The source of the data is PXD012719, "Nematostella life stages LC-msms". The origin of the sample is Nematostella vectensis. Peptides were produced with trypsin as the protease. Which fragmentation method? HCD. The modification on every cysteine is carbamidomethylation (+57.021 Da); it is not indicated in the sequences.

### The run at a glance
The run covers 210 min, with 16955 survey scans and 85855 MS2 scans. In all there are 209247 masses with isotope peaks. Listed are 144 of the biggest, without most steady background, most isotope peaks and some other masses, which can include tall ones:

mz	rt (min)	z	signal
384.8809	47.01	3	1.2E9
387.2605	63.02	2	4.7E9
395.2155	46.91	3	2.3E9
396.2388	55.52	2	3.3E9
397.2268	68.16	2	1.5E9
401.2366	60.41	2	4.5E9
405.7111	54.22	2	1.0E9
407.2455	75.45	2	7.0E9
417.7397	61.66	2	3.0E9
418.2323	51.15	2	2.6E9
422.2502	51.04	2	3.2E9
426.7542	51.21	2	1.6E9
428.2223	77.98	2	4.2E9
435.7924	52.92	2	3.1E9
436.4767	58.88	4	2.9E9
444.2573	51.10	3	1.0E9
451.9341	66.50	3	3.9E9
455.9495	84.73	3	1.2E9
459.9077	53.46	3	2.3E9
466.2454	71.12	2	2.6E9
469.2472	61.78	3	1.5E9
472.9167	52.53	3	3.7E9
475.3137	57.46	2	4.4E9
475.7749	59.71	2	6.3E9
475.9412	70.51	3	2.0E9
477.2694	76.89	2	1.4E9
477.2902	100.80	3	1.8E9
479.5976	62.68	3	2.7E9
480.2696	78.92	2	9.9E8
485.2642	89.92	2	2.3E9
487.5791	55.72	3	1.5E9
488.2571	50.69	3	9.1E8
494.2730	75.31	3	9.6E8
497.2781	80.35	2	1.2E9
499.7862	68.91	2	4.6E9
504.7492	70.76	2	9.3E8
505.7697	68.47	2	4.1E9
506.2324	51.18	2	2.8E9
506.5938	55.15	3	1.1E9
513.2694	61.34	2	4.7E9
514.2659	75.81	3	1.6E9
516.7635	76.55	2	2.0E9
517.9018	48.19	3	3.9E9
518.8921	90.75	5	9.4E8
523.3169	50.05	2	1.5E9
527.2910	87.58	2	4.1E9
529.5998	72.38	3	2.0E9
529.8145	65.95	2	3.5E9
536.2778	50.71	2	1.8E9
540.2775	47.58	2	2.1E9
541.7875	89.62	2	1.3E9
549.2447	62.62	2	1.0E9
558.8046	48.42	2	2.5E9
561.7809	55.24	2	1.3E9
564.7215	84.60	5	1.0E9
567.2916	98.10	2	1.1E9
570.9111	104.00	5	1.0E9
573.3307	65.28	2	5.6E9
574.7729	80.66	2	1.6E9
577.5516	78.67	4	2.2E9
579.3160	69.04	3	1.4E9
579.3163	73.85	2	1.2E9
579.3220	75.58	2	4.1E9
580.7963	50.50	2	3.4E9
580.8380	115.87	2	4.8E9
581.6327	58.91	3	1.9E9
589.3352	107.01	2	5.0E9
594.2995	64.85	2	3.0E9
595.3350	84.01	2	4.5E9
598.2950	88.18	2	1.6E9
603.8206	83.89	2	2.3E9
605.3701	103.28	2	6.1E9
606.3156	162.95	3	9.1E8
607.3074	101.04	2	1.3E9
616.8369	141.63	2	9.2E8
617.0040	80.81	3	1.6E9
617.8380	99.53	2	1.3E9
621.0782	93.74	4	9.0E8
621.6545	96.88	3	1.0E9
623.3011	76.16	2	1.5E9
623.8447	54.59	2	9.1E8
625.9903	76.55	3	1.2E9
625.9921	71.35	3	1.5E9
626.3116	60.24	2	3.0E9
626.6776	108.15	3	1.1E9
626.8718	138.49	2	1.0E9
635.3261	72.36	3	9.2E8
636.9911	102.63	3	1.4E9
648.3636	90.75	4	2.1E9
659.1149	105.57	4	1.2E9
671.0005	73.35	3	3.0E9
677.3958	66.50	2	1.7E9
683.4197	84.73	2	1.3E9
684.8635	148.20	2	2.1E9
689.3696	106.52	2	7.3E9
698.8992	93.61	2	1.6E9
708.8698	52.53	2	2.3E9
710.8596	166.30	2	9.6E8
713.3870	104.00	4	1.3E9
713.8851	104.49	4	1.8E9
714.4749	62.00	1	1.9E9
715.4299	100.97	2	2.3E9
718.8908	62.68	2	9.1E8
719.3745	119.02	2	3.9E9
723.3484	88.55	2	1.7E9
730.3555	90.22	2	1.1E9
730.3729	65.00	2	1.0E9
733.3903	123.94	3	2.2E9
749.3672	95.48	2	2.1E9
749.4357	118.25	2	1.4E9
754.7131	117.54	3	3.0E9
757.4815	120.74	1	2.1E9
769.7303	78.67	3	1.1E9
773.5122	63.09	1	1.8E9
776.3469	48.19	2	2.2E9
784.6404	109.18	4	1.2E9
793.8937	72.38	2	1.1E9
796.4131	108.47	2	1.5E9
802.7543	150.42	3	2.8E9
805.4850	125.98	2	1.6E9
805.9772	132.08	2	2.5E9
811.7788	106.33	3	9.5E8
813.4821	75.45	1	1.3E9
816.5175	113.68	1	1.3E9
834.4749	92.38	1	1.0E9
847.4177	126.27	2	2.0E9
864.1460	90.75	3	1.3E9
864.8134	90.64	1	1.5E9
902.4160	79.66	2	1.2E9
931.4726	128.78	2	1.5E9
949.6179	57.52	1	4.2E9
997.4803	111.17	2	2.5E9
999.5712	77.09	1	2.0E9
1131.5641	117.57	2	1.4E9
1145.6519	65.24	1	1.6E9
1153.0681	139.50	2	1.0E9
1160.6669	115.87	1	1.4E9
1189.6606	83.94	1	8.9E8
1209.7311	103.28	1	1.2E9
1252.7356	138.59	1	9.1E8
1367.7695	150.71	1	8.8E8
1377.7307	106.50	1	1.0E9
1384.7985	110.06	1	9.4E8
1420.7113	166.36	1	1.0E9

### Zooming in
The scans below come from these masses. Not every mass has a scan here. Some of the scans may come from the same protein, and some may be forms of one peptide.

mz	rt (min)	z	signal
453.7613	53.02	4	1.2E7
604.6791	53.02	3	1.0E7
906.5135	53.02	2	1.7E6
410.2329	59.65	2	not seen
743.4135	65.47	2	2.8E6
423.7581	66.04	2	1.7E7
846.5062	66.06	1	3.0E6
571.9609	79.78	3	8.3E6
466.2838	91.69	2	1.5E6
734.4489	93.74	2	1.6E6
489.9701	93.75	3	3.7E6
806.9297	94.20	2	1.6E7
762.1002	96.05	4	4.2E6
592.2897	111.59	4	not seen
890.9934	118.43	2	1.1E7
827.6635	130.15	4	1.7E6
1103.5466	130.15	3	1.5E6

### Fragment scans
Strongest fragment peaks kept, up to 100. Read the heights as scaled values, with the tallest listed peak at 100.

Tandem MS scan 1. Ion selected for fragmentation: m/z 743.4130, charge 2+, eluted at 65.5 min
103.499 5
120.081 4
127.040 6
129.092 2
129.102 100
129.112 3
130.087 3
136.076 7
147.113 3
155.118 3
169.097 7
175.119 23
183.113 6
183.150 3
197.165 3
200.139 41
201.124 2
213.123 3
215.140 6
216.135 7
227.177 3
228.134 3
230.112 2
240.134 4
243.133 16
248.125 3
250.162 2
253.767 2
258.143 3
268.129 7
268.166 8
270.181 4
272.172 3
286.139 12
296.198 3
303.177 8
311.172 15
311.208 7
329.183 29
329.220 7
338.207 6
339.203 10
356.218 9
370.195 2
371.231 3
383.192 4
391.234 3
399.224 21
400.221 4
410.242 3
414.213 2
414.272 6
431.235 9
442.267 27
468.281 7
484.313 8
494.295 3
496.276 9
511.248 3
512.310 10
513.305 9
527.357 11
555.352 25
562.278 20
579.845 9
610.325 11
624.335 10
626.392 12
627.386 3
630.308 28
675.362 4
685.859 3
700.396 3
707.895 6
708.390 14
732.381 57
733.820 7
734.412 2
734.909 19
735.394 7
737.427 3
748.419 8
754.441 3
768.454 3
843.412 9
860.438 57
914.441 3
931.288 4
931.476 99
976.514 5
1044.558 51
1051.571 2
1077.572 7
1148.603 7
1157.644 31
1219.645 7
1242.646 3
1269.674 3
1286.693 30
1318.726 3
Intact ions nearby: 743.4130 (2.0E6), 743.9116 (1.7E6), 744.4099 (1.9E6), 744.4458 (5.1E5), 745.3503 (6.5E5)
Peak labels: R immonium = 129.112, y1 = 175.119, b2-NH3 = 183.113, b2 = 200.139, int(EL-CO) = 215.140, int(LL) = 227.177, int(KE-H2O) = 240.134, int(EL) = 243.133, int(KE) = 258.143, y2 = 303.177, b3-H2O = 311.172, b3 = 329.183, int(ELL-H2O) = 338.207, int(ELL) = 356.218, int(KEL) = 371.231, y3-NH3 = 414.213, a4 = 414.272, y3 = 431.235, b4 = 442.267, int(KELL) = 484.313, a5 = 527.357, b5 = 555.352, y4 = 562.278, b6 = 626.392, y5 = 675.362, y12²⁺ = 707.895, y6 = 732.381, precursor-H2O²⁺ = 734.412, precursor-NH3²⁺ = 734.909, b7-NH3 = 737.427, b7 = 754.441, y7-NH3 = 843.412, y7 = 860.438, y8-NH3 = 914.441, y8 = 931.476, y9 = 1044.558, y10 = 1157.644, y11-NH3 = 1269.674, y11 = 1286.693
Possible identities:
* AKELLAQGLMQQR (0.99)
From: PCI domain-containing protein (NEMVEDRAFT_v1g20376, A7S347)
Another precursor seems to contribute: APVAATDISHLVHR/2 at m/z 743.91, with b2 = 169.097, b3 = 268.166, b4 = 339.203, b5 = 410.242, y6 = 748.419, y9 = 1077.572, y12 = 1318.726

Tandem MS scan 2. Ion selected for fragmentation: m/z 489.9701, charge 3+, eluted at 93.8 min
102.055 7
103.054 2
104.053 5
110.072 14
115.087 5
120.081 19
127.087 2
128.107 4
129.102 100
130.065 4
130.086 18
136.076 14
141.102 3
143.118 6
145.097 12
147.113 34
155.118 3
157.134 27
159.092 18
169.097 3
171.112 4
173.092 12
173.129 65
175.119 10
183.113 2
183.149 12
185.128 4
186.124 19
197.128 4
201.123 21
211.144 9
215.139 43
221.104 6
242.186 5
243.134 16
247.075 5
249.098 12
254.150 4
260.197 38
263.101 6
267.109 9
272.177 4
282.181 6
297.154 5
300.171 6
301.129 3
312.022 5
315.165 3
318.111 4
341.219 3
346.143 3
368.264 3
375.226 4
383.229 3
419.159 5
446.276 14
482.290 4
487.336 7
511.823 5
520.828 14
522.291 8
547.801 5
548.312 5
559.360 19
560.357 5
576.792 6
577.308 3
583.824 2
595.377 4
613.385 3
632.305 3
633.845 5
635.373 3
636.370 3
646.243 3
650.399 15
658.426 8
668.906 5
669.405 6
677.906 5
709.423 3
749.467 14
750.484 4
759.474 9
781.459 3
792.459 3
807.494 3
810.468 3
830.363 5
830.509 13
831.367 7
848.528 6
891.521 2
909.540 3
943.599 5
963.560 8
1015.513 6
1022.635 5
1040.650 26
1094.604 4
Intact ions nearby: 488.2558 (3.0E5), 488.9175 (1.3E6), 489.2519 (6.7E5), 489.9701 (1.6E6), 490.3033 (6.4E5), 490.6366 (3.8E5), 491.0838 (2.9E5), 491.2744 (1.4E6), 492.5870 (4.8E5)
Peak labels: E immonium = 102.055, y1-H2O = 129.102, y1-NH3 = 130.086, y1 = 147.113, W immonium = 159.092, a2 = 215.139, y2-H2O = 242.186, b2 = 243.134, b5-H2O²⁺ = 254.150, y2 = 260.197, int(PLA) = 282.181, int(EGK-H2O) = 297.154, int(EGK) = 315.165, int(PLAT) = 383.229, y3 = 446.276, y9²⁺ = 520.828, y4 = 559.360, int(PLATVL) = 595.377, y11²⁺ = 613.385, y5 = 658.426, y12-H2O²⁺ = 668.906, y12-H2O²⁺+i = 669.405, y12²⁺ = 677.906, b7 = 709.423, y6 = 759.474, b8-H2O = 792.459, b8 = 810.468, y7 = 830.509, b9-H2O = 891.521, b9 = 909.540, y8 = 943.599, y9 = 1040.650
Possible identities:
* LEGKPLATVLWLK (0.99)
From: Ig-like domain-containing protein (NEMVEDRAFT_v1g50586, A7RT26)

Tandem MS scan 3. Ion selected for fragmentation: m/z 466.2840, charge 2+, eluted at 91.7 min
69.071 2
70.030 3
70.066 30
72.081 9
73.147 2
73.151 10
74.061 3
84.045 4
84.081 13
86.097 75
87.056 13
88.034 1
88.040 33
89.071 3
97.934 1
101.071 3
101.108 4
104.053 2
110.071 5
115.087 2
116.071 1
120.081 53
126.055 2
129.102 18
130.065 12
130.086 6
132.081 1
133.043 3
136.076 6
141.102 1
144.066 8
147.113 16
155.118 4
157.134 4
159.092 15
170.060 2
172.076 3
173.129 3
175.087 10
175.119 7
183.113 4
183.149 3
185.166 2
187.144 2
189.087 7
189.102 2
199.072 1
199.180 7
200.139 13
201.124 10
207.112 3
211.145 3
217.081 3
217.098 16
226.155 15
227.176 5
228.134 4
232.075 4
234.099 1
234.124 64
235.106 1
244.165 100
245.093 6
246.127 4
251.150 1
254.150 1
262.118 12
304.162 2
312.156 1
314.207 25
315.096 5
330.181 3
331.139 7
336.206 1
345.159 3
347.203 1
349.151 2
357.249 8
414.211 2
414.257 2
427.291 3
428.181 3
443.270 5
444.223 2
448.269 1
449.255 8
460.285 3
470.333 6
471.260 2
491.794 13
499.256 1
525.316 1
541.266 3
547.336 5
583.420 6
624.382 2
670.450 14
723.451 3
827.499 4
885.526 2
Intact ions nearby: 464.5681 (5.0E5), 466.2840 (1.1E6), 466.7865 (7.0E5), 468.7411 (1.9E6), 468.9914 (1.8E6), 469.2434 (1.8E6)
Peak labels: P immonium = 70.066, K-NH3 immonium = 84.081, L/I immonium = 86.097, a1 = 87.056, K immonium = 101.108, F immonium = 120.081, y1-H2O = 129.102, y1-NH3 = 130.086, y1 = 147.113, int(SL-CO) = 173.129, int(SL-H2O) = 183.113, int(IP-CO) = 183.149, int(LL-CO) = 199.180, int(SL) = 201.124, int(FS-CO) = 207.112, int(IP) = 211.145, int(FS-H2O) = 217.098, y2-H2O = 226.155, int(LL) = 227.176, a2 = 234.124, int(FS) = 235.106, y2 = 244.165, b2-NH3 = 245.093, b2 = 262.118, int(SLL) = 314.207, b3-H2O = 331.139, b3 = 349.151, y3 = 357.249, int(SLLI) = 427.291, b4-H2O = 444.223, y4 = 470.333, y5 = 583.420, y6 = 670.450
Possible identities:
* NFSLLIPK (0.99)
From: Nicotinate-nucleotide pyrophosphorylase [carboxylating] (qprt, A7SG73)

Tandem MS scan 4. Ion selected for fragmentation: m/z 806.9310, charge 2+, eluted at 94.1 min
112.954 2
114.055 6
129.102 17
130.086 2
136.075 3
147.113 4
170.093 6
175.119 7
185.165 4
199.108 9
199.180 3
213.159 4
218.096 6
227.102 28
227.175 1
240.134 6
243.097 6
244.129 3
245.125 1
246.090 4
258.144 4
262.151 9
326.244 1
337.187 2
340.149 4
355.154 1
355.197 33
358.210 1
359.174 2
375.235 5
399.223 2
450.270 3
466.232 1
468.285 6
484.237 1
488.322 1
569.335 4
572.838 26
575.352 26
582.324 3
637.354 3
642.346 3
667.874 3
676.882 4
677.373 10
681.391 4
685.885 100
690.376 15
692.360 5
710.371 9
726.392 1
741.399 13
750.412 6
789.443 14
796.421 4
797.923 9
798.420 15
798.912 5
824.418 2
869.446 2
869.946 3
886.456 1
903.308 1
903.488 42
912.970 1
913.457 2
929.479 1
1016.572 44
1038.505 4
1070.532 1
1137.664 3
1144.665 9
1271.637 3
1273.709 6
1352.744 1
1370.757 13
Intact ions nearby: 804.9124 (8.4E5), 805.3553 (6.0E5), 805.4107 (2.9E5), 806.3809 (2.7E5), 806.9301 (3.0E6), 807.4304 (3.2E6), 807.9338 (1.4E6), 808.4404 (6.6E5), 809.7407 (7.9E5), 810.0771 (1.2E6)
Peak labels: b1 = 114.055, y1 = 175.119, int(EP-CO) = 199.108, int(II-CO) = 199.180, int(EP) = 227.102, int(II) = 227.175, int(EK-H2O) = 240.134, b2 = 243.097, y2-NH3 = 245.125, int(EK) = 258.144, y2 = 262.151, int(PEK-H2O) = 337.187, b3 = 340.149, int(PEK) = 355.197, y3-NH3 = 358.210, y3 = 375.235, int(PEKL) = 468.285, int(EPEK) = 484.237, y4 = 488.322, y10²⁺ = 572.838, y5 = 575.352, int(PEKLN) = 582.324, y11²⁺ = 637.354, y12-H2O²⁺ = 676.882, y12-NH3²⁺ = 677.373, int(PEKLNV) = 681.391, y12²⁺ = 685.885, y6 = 690.376, b6-H2O = 692.360, b6 = 710.371, y13-H2O²⁺ = 741.399, y13²⁺ = 750.412, y7 = 789.443, a7 = 796.421, precursor-H2O²⁺ = 797.923, precursor-NH3²⁺ = 798.420, b7 = 824.418, y8-NH3 = 886.456, y8 = 903.488, y9 = 1016.572, b9 = 1038.505, y10 = 1144.665, y11 = 1273.709, y12-H2O = 1352.744, y12 = 1370.757
Possible identities:
* [+42.0106]-AEPEKLNVDSIISR (0.99)
From: Serine/threonine-protein phosphatase (NEMVEDRAFT_v1g240980, A7RVJ0)

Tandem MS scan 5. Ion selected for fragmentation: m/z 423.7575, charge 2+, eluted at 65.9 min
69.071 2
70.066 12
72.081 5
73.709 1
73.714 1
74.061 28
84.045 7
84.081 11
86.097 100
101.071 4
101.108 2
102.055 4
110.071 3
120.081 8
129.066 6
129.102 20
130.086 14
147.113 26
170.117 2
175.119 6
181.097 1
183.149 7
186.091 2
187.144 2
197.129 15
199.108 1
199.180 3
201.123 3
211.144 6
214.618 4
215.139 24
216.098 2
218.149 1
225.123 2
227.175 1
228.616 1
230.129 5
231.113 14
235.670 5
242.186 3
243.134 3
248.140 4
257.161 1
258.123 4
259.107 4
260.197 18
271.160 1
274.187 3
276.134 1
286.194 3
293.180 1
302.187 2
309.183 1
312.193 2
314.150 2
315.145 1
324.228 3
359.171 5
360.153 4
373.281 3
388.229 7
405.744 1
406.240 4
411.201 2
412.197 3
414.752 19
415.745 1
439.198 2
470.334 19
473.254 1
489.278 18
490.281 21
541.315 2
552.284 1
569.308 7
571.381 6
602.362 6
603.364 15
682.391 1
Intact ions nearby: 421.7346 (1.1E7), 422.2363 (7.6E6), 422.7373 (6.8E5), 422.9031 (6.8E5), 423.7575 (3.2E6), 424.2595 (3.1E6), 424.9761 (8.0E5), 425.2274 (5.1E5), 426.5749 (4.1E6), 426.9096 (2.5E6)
Peak labels: P immonium = 70.066, T immonium = 74.061, Q-NH3 immonium = 84.045, K-NH3 immonium = 84.081, L/I immonium = 86.097, a1 = 101.071, K immonium = 101.108, F immonium = 120.081, y1-H2O = 129.102, y1-NH3 = 130.086, y1 = 147.113, int(TP-H2O) = 181.097, int(PI-CO) = 183.149, int(TP) = 199.108, int(IL-CO) = 199.180, int(PI) = 211.144, int(IL) = 227.175, y4²⁺ = 235.670, y2-H2O = 242.186, a2 = 248.140, b2-H2O = 258.123, b2-NH3 = 259.107, y2 = 260.197, b2 = 276.134, y5²⁺ = 286.194, int(TPI) = 312.193, int(PIL) = 324.228, b3-H2O = 359.171, b3-NH3 = 360.153, y3 = 373.281, precursor-H2O²⁺ = 414.752, y4 = 470.334, b5-H2O = 569.308, y5 = 571.381, b6-H2O = 682.391
Possible identities:
* QFTPILK (0.99)
From: Thioredoxin domain-containing protein (NEMVEDRAFT_v1g246117, A7SM08)

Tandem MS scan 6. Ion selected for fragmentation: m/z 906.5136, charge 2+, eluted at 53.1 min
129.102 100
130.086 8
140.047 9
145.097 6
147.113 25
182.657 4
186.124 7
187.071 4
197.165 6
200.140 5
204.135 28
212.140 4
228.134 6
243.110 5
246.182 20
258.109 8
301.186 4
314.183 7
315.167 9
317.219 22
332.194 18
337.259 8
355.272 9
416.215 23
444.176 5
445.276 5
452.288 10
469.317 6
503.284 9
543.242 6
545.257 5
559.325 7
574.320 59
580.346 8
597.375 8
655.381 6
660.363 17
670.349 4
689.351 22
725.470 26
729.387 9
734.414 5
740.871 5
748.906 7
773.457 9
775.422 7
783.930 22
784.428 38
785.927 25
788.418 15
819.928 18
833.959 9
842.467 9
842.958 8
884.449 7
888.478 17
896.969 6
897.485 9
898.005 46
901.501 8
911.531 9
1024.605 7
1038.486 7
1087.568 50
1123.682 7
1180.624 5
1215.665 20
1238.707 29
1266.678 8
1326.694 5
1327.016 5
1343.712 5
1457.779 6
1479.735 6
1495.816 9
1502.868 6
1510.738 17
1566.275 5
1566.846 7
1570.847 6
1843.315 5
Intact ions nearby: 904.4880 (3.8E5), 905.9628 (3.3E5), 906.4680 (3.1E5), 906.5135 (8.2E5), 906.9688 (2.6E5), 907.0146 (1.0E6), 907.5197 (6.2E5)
Peak labels: y1-H2O = 129.102, y1-NH3 = 130.086, y1 = 147.113, int(KG) = 186.124, int(GE) = 187.071, int(LN-CO) = 200.140, int(LN) = 228.134, int(NQ) = 243.110, y2 = 246.182, int(AGE) = 258.109, int(QKG) = 314.183, int(KGE) = 315.167, y3 = 317.219, b3-H2O = 337.259, b3 = 355.272, b4-NH3 = 452.288, b4 = 469.317, y5 = 503.284, y6 = 574.320, b5-NH3 = 580.346, b5 = 597.375, b12²⁺ = 655.381, y7 = 689.351, b6 = 725.470, y14²⁺ = 729.387, b15-NH3²⁺ = 775.422, b15²⁺ = 783.930, b15²⁺+i = 784.428, y15²⁺ = 785.927, y8 = 788.418, y16-NH3²⁺ = 833.959, y16²⁺ = 842.467, precursor-NH3²⁺ = 898.005, y9 = 901.501, b8 = 911.531, b9 = 1024.605, y11 = 1087.568, b10 = 1123.682, y12 = 1215.665, b11 = 1238.707, y13-NH3 = 1326.694, y13 = 1343.712, y14 = 1457.779, b14 = 1495.816, b15 = 1566.846, y15 = 1570.847
Possible identities:
* KLLNQKGELVDAGEAVK (0.99)
From: Thioredoxin domain-containing protein (NEMVEDRAFT_v1g246117, A7SM08)

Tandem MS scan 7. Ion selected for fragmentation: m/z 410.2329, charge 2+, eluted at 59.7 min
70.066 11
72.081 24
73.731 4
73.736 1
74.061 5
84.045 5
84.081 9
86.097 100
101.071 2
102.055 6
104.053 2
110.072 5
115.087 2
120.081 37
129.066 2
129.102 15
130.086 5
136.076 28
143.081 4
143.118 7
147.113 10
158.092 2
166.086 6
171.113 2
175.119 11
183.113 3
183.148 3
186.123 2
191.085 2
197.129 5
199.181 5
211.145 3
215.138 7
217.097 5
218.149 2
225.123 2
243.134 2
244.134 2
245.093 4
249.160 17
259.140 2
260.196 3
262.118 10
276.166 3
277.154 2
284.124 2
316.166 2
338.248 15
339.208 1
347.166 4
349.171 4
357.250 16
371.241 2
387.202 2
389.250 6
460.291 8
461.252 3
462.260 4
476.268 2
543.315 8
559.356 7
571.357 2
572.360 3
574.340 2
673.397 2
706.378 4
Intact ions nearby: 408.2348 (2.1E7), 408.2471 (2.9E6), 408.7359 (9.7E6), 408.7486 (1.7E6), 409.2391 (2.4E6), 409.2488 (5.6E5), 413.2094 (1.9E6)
Peak labels: P immonium = 70.066, E-H2O immonium = 84.045, K-NH3 immonium = 84.081, L/I immonium = 86.097, E immonium = 102.055, y1-H2O = 129.102, y1-NH3 = 130.086, Y immonium = 136.076, y1 = 147.113, int(PL-CO) = 183.148, int(PL) = 211.145, a2 = 249.160, b2-H2O = 259.140, y2 = 260.196, b2 = 277.154, int(GEP) = 284.124, b3-H2O = 316.166, y3 = 357.250, y5 = 543.315, y6 = 706.378
Possible identities:
* LYGEPLK (0.98)
From: 3-dehydroquinate synthase (NEMVEDRAFT_v1g70416, A7S759)

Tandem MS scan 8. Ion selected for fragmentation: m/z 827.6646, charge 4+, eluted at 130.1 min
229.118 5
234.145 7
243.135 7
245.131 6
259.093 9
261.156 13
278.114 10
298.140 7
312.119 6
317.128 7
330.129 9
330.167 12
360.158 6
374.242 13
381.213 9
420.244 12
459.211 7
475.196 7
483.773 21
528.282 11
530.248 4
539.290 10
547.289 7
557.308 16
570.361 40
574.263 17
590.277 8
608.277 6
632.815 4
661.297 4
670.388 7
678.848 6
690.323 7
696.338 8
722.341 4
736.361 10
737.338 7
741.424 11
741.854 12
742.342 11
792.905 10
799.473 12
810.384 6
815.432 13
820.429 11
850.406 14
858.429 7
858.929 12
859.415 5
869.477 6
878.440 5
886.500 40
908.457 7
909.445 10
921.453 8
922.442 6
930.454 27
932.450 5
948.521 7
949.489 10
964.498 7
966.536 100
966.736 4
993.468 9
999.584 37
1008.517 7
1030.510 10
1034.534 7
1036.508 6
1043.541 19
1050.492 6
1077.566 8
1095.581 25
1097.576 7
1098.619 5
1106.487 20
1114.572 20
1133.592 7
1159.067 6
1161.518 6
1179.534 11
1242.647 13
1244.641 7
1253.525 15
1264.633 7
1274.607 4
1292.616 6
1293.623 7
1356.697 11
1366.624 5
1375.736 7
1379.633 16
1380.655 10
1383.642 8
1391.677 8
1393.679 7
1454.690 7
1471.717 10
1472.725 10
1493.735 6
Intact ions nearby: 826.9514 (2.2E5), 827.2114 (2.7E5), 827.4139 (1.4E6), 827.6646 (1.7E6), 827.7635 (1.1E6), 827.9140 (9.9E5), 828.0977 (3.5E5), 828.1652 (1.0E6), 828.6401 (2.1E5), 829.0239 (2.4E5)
Peak labels: int(EEA-H2O) = 312.119, int(EEA) = 330.129, b3 = 330.167, int(MLD) = 360.158, y4 = 420.244, b4 = 459.211, y9²⁺ = 483.773, b5 = 530.248, y5-H2O = 539.290, y5 = 557.308, b12²⁺ = 590.277, y6 = 670.388, y12²⁺ = 678.848, b14²⁺ = 690.323, y13²⁺ = 736.361, y7 = 741.424, y14²⁺ = 792.905, y15²⁺ = 858.429, y15²⁺+i = 858.929, y8 = 869.477, b18-H2O²⁺ = 909.445, y9-H2O = 948.521, y17²⁺ = 964.498, y9 = 966.536, b29³⁺ = 1030.510, y10-H2O = 1077.566, y10 = 1095.581, y11 = 1242.647, b24-H2O²⁺ = 1274.607, y12 = 1356.697, b14 = 1379.633, y13-NH3 = 1454.690, y13 = 1471.717, y13+i = 1472.725
Possible identities:
* SLEEALEAAHAGAEIVMLDNFEPQALHTTAK isolated at M+1 (0.99)
From: Nicotinate-nucleotide pyrophosphorylase [carboxylating] (qprt, A7SG73)

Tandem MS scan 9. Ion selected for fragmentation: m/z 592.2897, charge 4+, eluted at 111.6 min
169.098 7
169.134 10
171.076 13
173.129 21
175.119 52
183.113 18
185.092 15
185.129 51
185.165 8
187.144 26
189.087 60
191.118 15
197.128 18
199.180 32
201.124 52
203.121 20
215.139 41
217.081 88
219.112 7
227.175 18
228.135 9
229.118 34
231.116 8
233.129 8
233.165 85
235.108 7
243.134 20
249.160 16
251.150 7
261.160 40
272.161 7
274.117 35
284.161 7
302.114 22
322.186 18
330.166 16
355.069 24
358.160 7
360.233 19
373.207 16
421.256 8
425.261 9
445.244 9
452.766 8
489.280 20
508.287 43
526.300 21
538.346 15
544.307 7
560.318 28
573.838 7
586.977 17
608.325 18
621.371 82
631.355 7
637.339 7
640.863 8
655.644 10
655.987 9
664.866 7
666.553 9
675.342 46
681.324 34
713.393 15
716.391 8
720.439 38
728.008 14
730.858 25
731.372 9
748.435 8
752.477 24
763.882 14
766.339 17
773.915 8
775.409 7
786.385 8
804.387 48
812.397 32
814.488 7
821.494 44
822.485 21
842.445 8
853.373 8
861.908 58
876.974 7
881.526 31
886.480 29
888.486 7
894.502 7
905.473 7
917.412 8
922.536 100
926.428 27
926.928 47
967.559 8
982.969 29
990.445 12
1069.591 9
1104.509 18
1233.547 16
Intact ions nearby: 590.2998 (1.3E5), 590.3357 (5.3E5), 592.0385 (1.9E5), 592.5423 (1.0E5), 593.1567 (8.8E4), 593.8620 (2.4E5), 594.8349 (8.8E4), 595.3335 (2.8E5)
Peak labels: b2 = 185.129, b3 = 272.161, int(LSE) = 330.166, int(LED) = 358.160, y3 = 360.233, y4 = 489.280, y5 = 560.318, y16³⁺ = 655.644, y6 = 675.342, y11²⁺ = 681.324, y12²⁺ = 730.858, y7-H2O = 786.385, y7 = 804.387, y14²⁺ = 861.908, y15-H2O²⁺ = 917.412, y15²⁺ = 926.428, y15²⁺+i = 926.928, y16²⁺ = 982.969, y9 = 1104.509, y10 = 1233.547
Possible identities:
* ALSELEDFVKENWEDAEGRK isolated at M+1 (0.99)
From: PCI domain-containing protein (NEMVEDRAFT_v1g20376, A7S347)

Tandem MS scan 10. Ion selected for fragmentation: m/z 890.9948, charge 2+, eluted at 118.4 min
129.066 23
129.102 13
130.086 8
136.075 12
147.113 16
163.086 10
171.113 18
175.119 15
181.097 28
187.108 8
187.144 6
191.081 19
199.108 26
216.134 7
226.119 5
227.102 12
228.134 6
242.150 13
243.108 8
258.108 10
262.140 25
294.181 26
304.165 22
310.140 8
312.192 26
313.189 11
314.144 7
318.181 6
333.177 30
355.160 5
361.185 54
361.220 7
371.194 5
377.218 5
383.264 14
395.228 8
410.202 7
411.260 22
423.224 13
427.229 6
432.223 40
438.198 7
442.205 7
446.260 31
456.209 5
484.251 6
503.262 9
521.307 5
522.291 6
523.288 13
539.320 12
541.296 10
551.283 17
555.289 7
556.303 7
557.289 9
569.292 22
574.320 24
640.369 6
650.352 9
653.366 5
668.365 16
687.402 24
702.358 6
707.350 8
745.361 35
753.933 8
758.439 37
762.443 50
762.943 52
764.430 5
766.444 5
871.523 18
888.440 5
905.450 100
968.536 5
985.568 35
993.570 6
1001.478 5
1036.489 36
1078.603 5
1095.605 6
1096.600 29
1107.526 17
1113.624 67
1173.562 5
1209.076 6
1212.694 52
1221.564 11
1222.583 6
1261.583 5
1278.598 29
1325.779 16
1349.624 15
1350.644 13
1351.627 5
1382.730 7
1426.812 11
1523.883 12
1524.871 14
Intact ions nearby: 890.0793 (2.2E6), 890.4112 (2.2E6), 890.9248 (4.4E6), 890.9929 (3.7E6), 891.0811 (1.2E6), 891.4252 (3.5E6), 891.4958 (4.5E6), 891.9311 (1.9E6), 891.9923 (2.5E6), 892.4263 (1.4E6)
Peak labels: b2 = 129.066, y1-H2O = 129.102, y1-NH3 = 130.086, y1 = 147.113, b3 = 258.108, y2 = 262.140, int(PTL-H2O) = 294.181, int(PTL) = 312.192, int(ALQ) = 313.189, y3 = 333.177, b4 = 355.160, int(PTLV) = 411.260, int(QNLA) = 427.229, b5-H2O = 438.198, y4 = 446.260, b5 = 456.209, int(PTLVQ) = 539.320, a6 = 541.296, b6-H2O = 551.283, y5-H2O = 556.303, y5-NH3 = 557.289, b6 = 569.292, y5 = 574.320, a7 = 640.369, b7-H2O = 650.352, b7 = 668.365, y6 = 687.402, y14-NH3²⁺ = 753.933, y7 = 758.439, y14²⁺ = 762.443, y14²⁺+i = 762.943, y8 = 871.523, y9-NH3 = 968.536, y9 = 985.568, y10-H2O = 1095.605, y10-NH3 = 1096.600, y10 = 1113.624, y11 = 1212.694, y12 = 1325.779, y14 = 1523.883
Possible identities:
* GAEPTLVQNLALQLADK (0.99)
From: PCI domain-containing protein (NEMVEDRAFT_v1g20376, A7S347)

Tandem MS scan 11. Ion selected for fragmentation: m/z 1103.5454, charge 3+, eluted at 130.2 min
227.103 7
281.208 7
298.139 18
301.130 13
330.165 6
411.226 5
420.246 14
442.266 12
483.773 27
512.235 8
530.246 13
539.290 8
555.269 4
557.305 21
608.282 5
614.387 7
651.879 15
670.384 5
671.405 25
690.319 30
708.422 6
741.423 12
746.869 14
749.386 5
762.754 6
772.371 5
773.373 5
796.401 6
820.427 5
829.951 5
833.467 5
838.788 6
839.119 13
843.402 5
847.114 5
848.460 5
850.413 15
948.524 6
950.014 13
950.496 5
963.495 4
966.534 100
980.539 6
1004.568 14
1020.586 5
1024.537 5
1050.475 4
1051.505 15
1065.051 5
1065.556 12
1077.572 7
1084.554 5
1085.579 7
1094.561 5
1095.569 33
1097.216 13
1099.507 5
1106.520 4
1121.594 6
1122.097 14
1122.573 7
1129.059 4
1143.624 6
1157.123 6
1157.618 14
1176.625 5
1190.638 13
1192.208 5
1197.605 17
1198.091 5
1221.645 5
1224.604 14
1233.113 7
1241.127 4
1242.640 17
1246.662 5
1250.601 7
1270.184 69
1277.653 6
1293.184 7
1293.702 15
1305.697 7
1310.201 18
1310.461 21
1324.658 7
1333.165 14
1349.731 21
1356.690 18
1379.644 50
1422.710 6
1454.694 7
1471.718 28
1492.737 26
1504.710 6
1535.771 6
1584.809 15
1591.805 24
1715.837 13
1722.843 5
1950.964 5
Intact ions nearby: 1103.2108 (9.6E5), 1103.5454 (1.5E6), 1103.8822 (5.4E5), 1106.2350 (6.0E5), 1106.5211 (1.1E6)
Peak labels: int(EP) = 227.103, b3 = 330.165, y4 = 420.246, y9²⁺ = 483.773, b5-H2O = 512.235, b5 = 530.246, y5-H2O = 539.290, y5 = 557.305, y6 = 670.384, b14²⁺ = 690.319, y7 = 741.423, b15²⁺ = 746.869, b7 = 772.371, b7+i = 773.373, b16²⁺ = 796.401, b8 = 843.402, y9-H2O = 948.524, y9 = 966.534, b10 = 1051.505, y10-H2O = 1077.572, y20-NH3²⁺ = 1084.554, y10 = 1095.569, precursor-NH3³⁺ = 1097.216, b21²⁺ = 1106.520, y11 = 1242.640, b13 = 1250.601, y12 = 1356.690, b14 = 1379.644, y13-NH3 = 1454.694, y13 = 1471.718, b15 = 1492.737, y14 = 1584.809, b16 = 1591.805, y15 = 1715.837, b17 = 1722.843, b19 = 1950.964
Possible identities:
* SLEEALEAAHAGAEIVMLDNFEPQALHTTAK isolated at M+2 (0.98)
From: Nicotinate-nucleotide pyrophosphorylase [carboxylating] (qprt, A7SG73)

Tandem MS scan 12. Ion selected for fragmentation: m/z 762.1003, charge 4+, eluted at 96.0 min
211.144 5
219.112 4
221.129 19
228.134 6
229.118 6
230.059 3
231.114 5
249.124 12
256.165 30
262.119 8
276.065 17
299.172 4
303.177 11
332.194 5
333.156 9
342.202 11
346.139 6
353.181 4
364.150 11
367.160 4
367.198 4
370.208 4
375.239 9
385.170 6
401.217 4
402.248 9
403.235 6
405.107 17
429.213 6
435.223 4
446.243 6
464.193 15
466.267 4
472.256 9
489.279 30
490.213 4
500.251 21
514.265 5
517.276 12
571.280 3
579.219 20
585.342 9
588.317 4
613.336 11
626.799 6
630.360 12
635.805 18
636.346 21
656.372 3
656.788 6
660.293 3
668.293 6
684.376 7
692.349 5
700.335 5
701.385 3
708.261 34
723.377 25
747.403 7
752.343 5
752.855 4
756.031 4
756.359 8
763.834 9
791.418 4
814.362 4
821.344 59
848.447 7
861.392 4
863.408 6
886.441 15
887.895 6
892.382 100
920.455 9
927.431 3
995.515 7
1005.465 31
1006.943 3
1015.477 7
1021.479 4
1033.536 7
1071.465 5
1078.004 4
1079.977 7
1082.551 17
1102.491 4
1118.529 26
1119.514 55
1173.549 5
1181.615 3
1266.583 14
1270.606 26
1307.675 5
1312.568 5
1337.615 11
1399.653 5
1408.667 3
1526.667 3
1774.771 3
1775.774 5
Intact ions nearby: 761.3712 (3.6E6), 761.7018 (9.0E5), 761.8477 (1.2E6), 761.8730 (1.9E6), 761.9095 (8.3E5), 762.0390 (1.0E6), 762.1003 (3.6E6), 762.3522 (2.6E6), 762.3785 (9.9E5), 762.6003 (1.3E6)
Peak labels: -
Possible identities: unassigned

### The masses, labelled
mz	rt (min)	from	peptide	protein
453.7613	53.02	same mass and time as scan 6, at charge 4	KLLNQKGELVDAGEAVK	Thioredoxin domain-containing protein (A7SM08)
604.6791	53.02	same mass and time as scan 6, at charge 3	KLLNQKGELVDAGEAVK	Thioredoxin domain-containing protein (A7SM08)
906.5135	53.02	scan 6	KLLNQKGELVDAGEAVK	Thioredoxin domain-containing protein (A7SM08)
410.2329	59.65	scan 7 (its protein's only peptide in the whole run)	LYGEPLK	3-dehydroquinate synthase (A7S759) (rests on one peptide)
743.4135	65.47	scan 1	AKELLAQGLMQQR	PCI domain-containing protein (A7S347)
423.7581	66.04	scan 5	QFTPILK	Thioredoxin domain-containing protein (A7SM08)
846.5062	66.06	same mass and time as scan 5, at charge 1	QFTPILK	Thioredoxin domain-containing protein (A7SM08)
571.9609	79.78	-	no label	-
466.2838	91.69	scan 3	NFSLLIPK	qprt
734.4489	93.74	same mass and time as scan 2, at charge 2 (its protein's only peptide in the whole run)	LEGKPLATVLWLK	Ig-like domain-containing protein (A7RT26) (rests on one peptide)
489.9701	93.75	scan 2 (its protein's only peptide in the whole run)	LEGKPLATVLWLK	Ig-like domain-containing protein (A7RT26) (rests on one peptide)
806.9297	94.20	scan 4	[+42.0106]-AEPEKLNVDSIISR	Serine/threonine-protein phosphatase (A7RVJ0)
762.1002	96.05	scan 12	no label	-
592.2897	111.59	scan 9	ALSELEDFVKENWEDAEGRK isolated at M+1	PCI domain-containing protein (A7S347)
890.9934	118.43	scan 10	GAEPTLVQNLALQLADK	PCI domain-containing protein (A7S347)
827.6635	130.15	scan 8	SLEEALEAAHAGAEIVMLDNFEPQALHTTAK isolated at M+1	qprt
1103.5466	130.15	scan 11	SLEEALEAAHAGAEIVMLDNFEPQALHTTAK isolated at M+2	qprt

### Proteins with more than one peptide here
- Scans 1, 9 and 10: 3 peptides of PCI domain-containing protein (NEMVEDRAFT_v1g20376, A7S347). These scans cover residues 73-92, 589-601 and 790-806 of its 825 residues.
- Scans 3, 8 and 11: 2 peptides of Nicotinate-nucleotide pyrophosphorylase [carboxylating] (qprt, A7SG73). These scans cover residues 9-16 and 208-238 of its 289 residues.
- Scans 5 and 6: 2 peptides of Thioredoxin domain-containing protein (NEMVEDRAFT_v1g246117, A7SM08). These scans cover residues 19-35 and 53-59 of its 159 residues.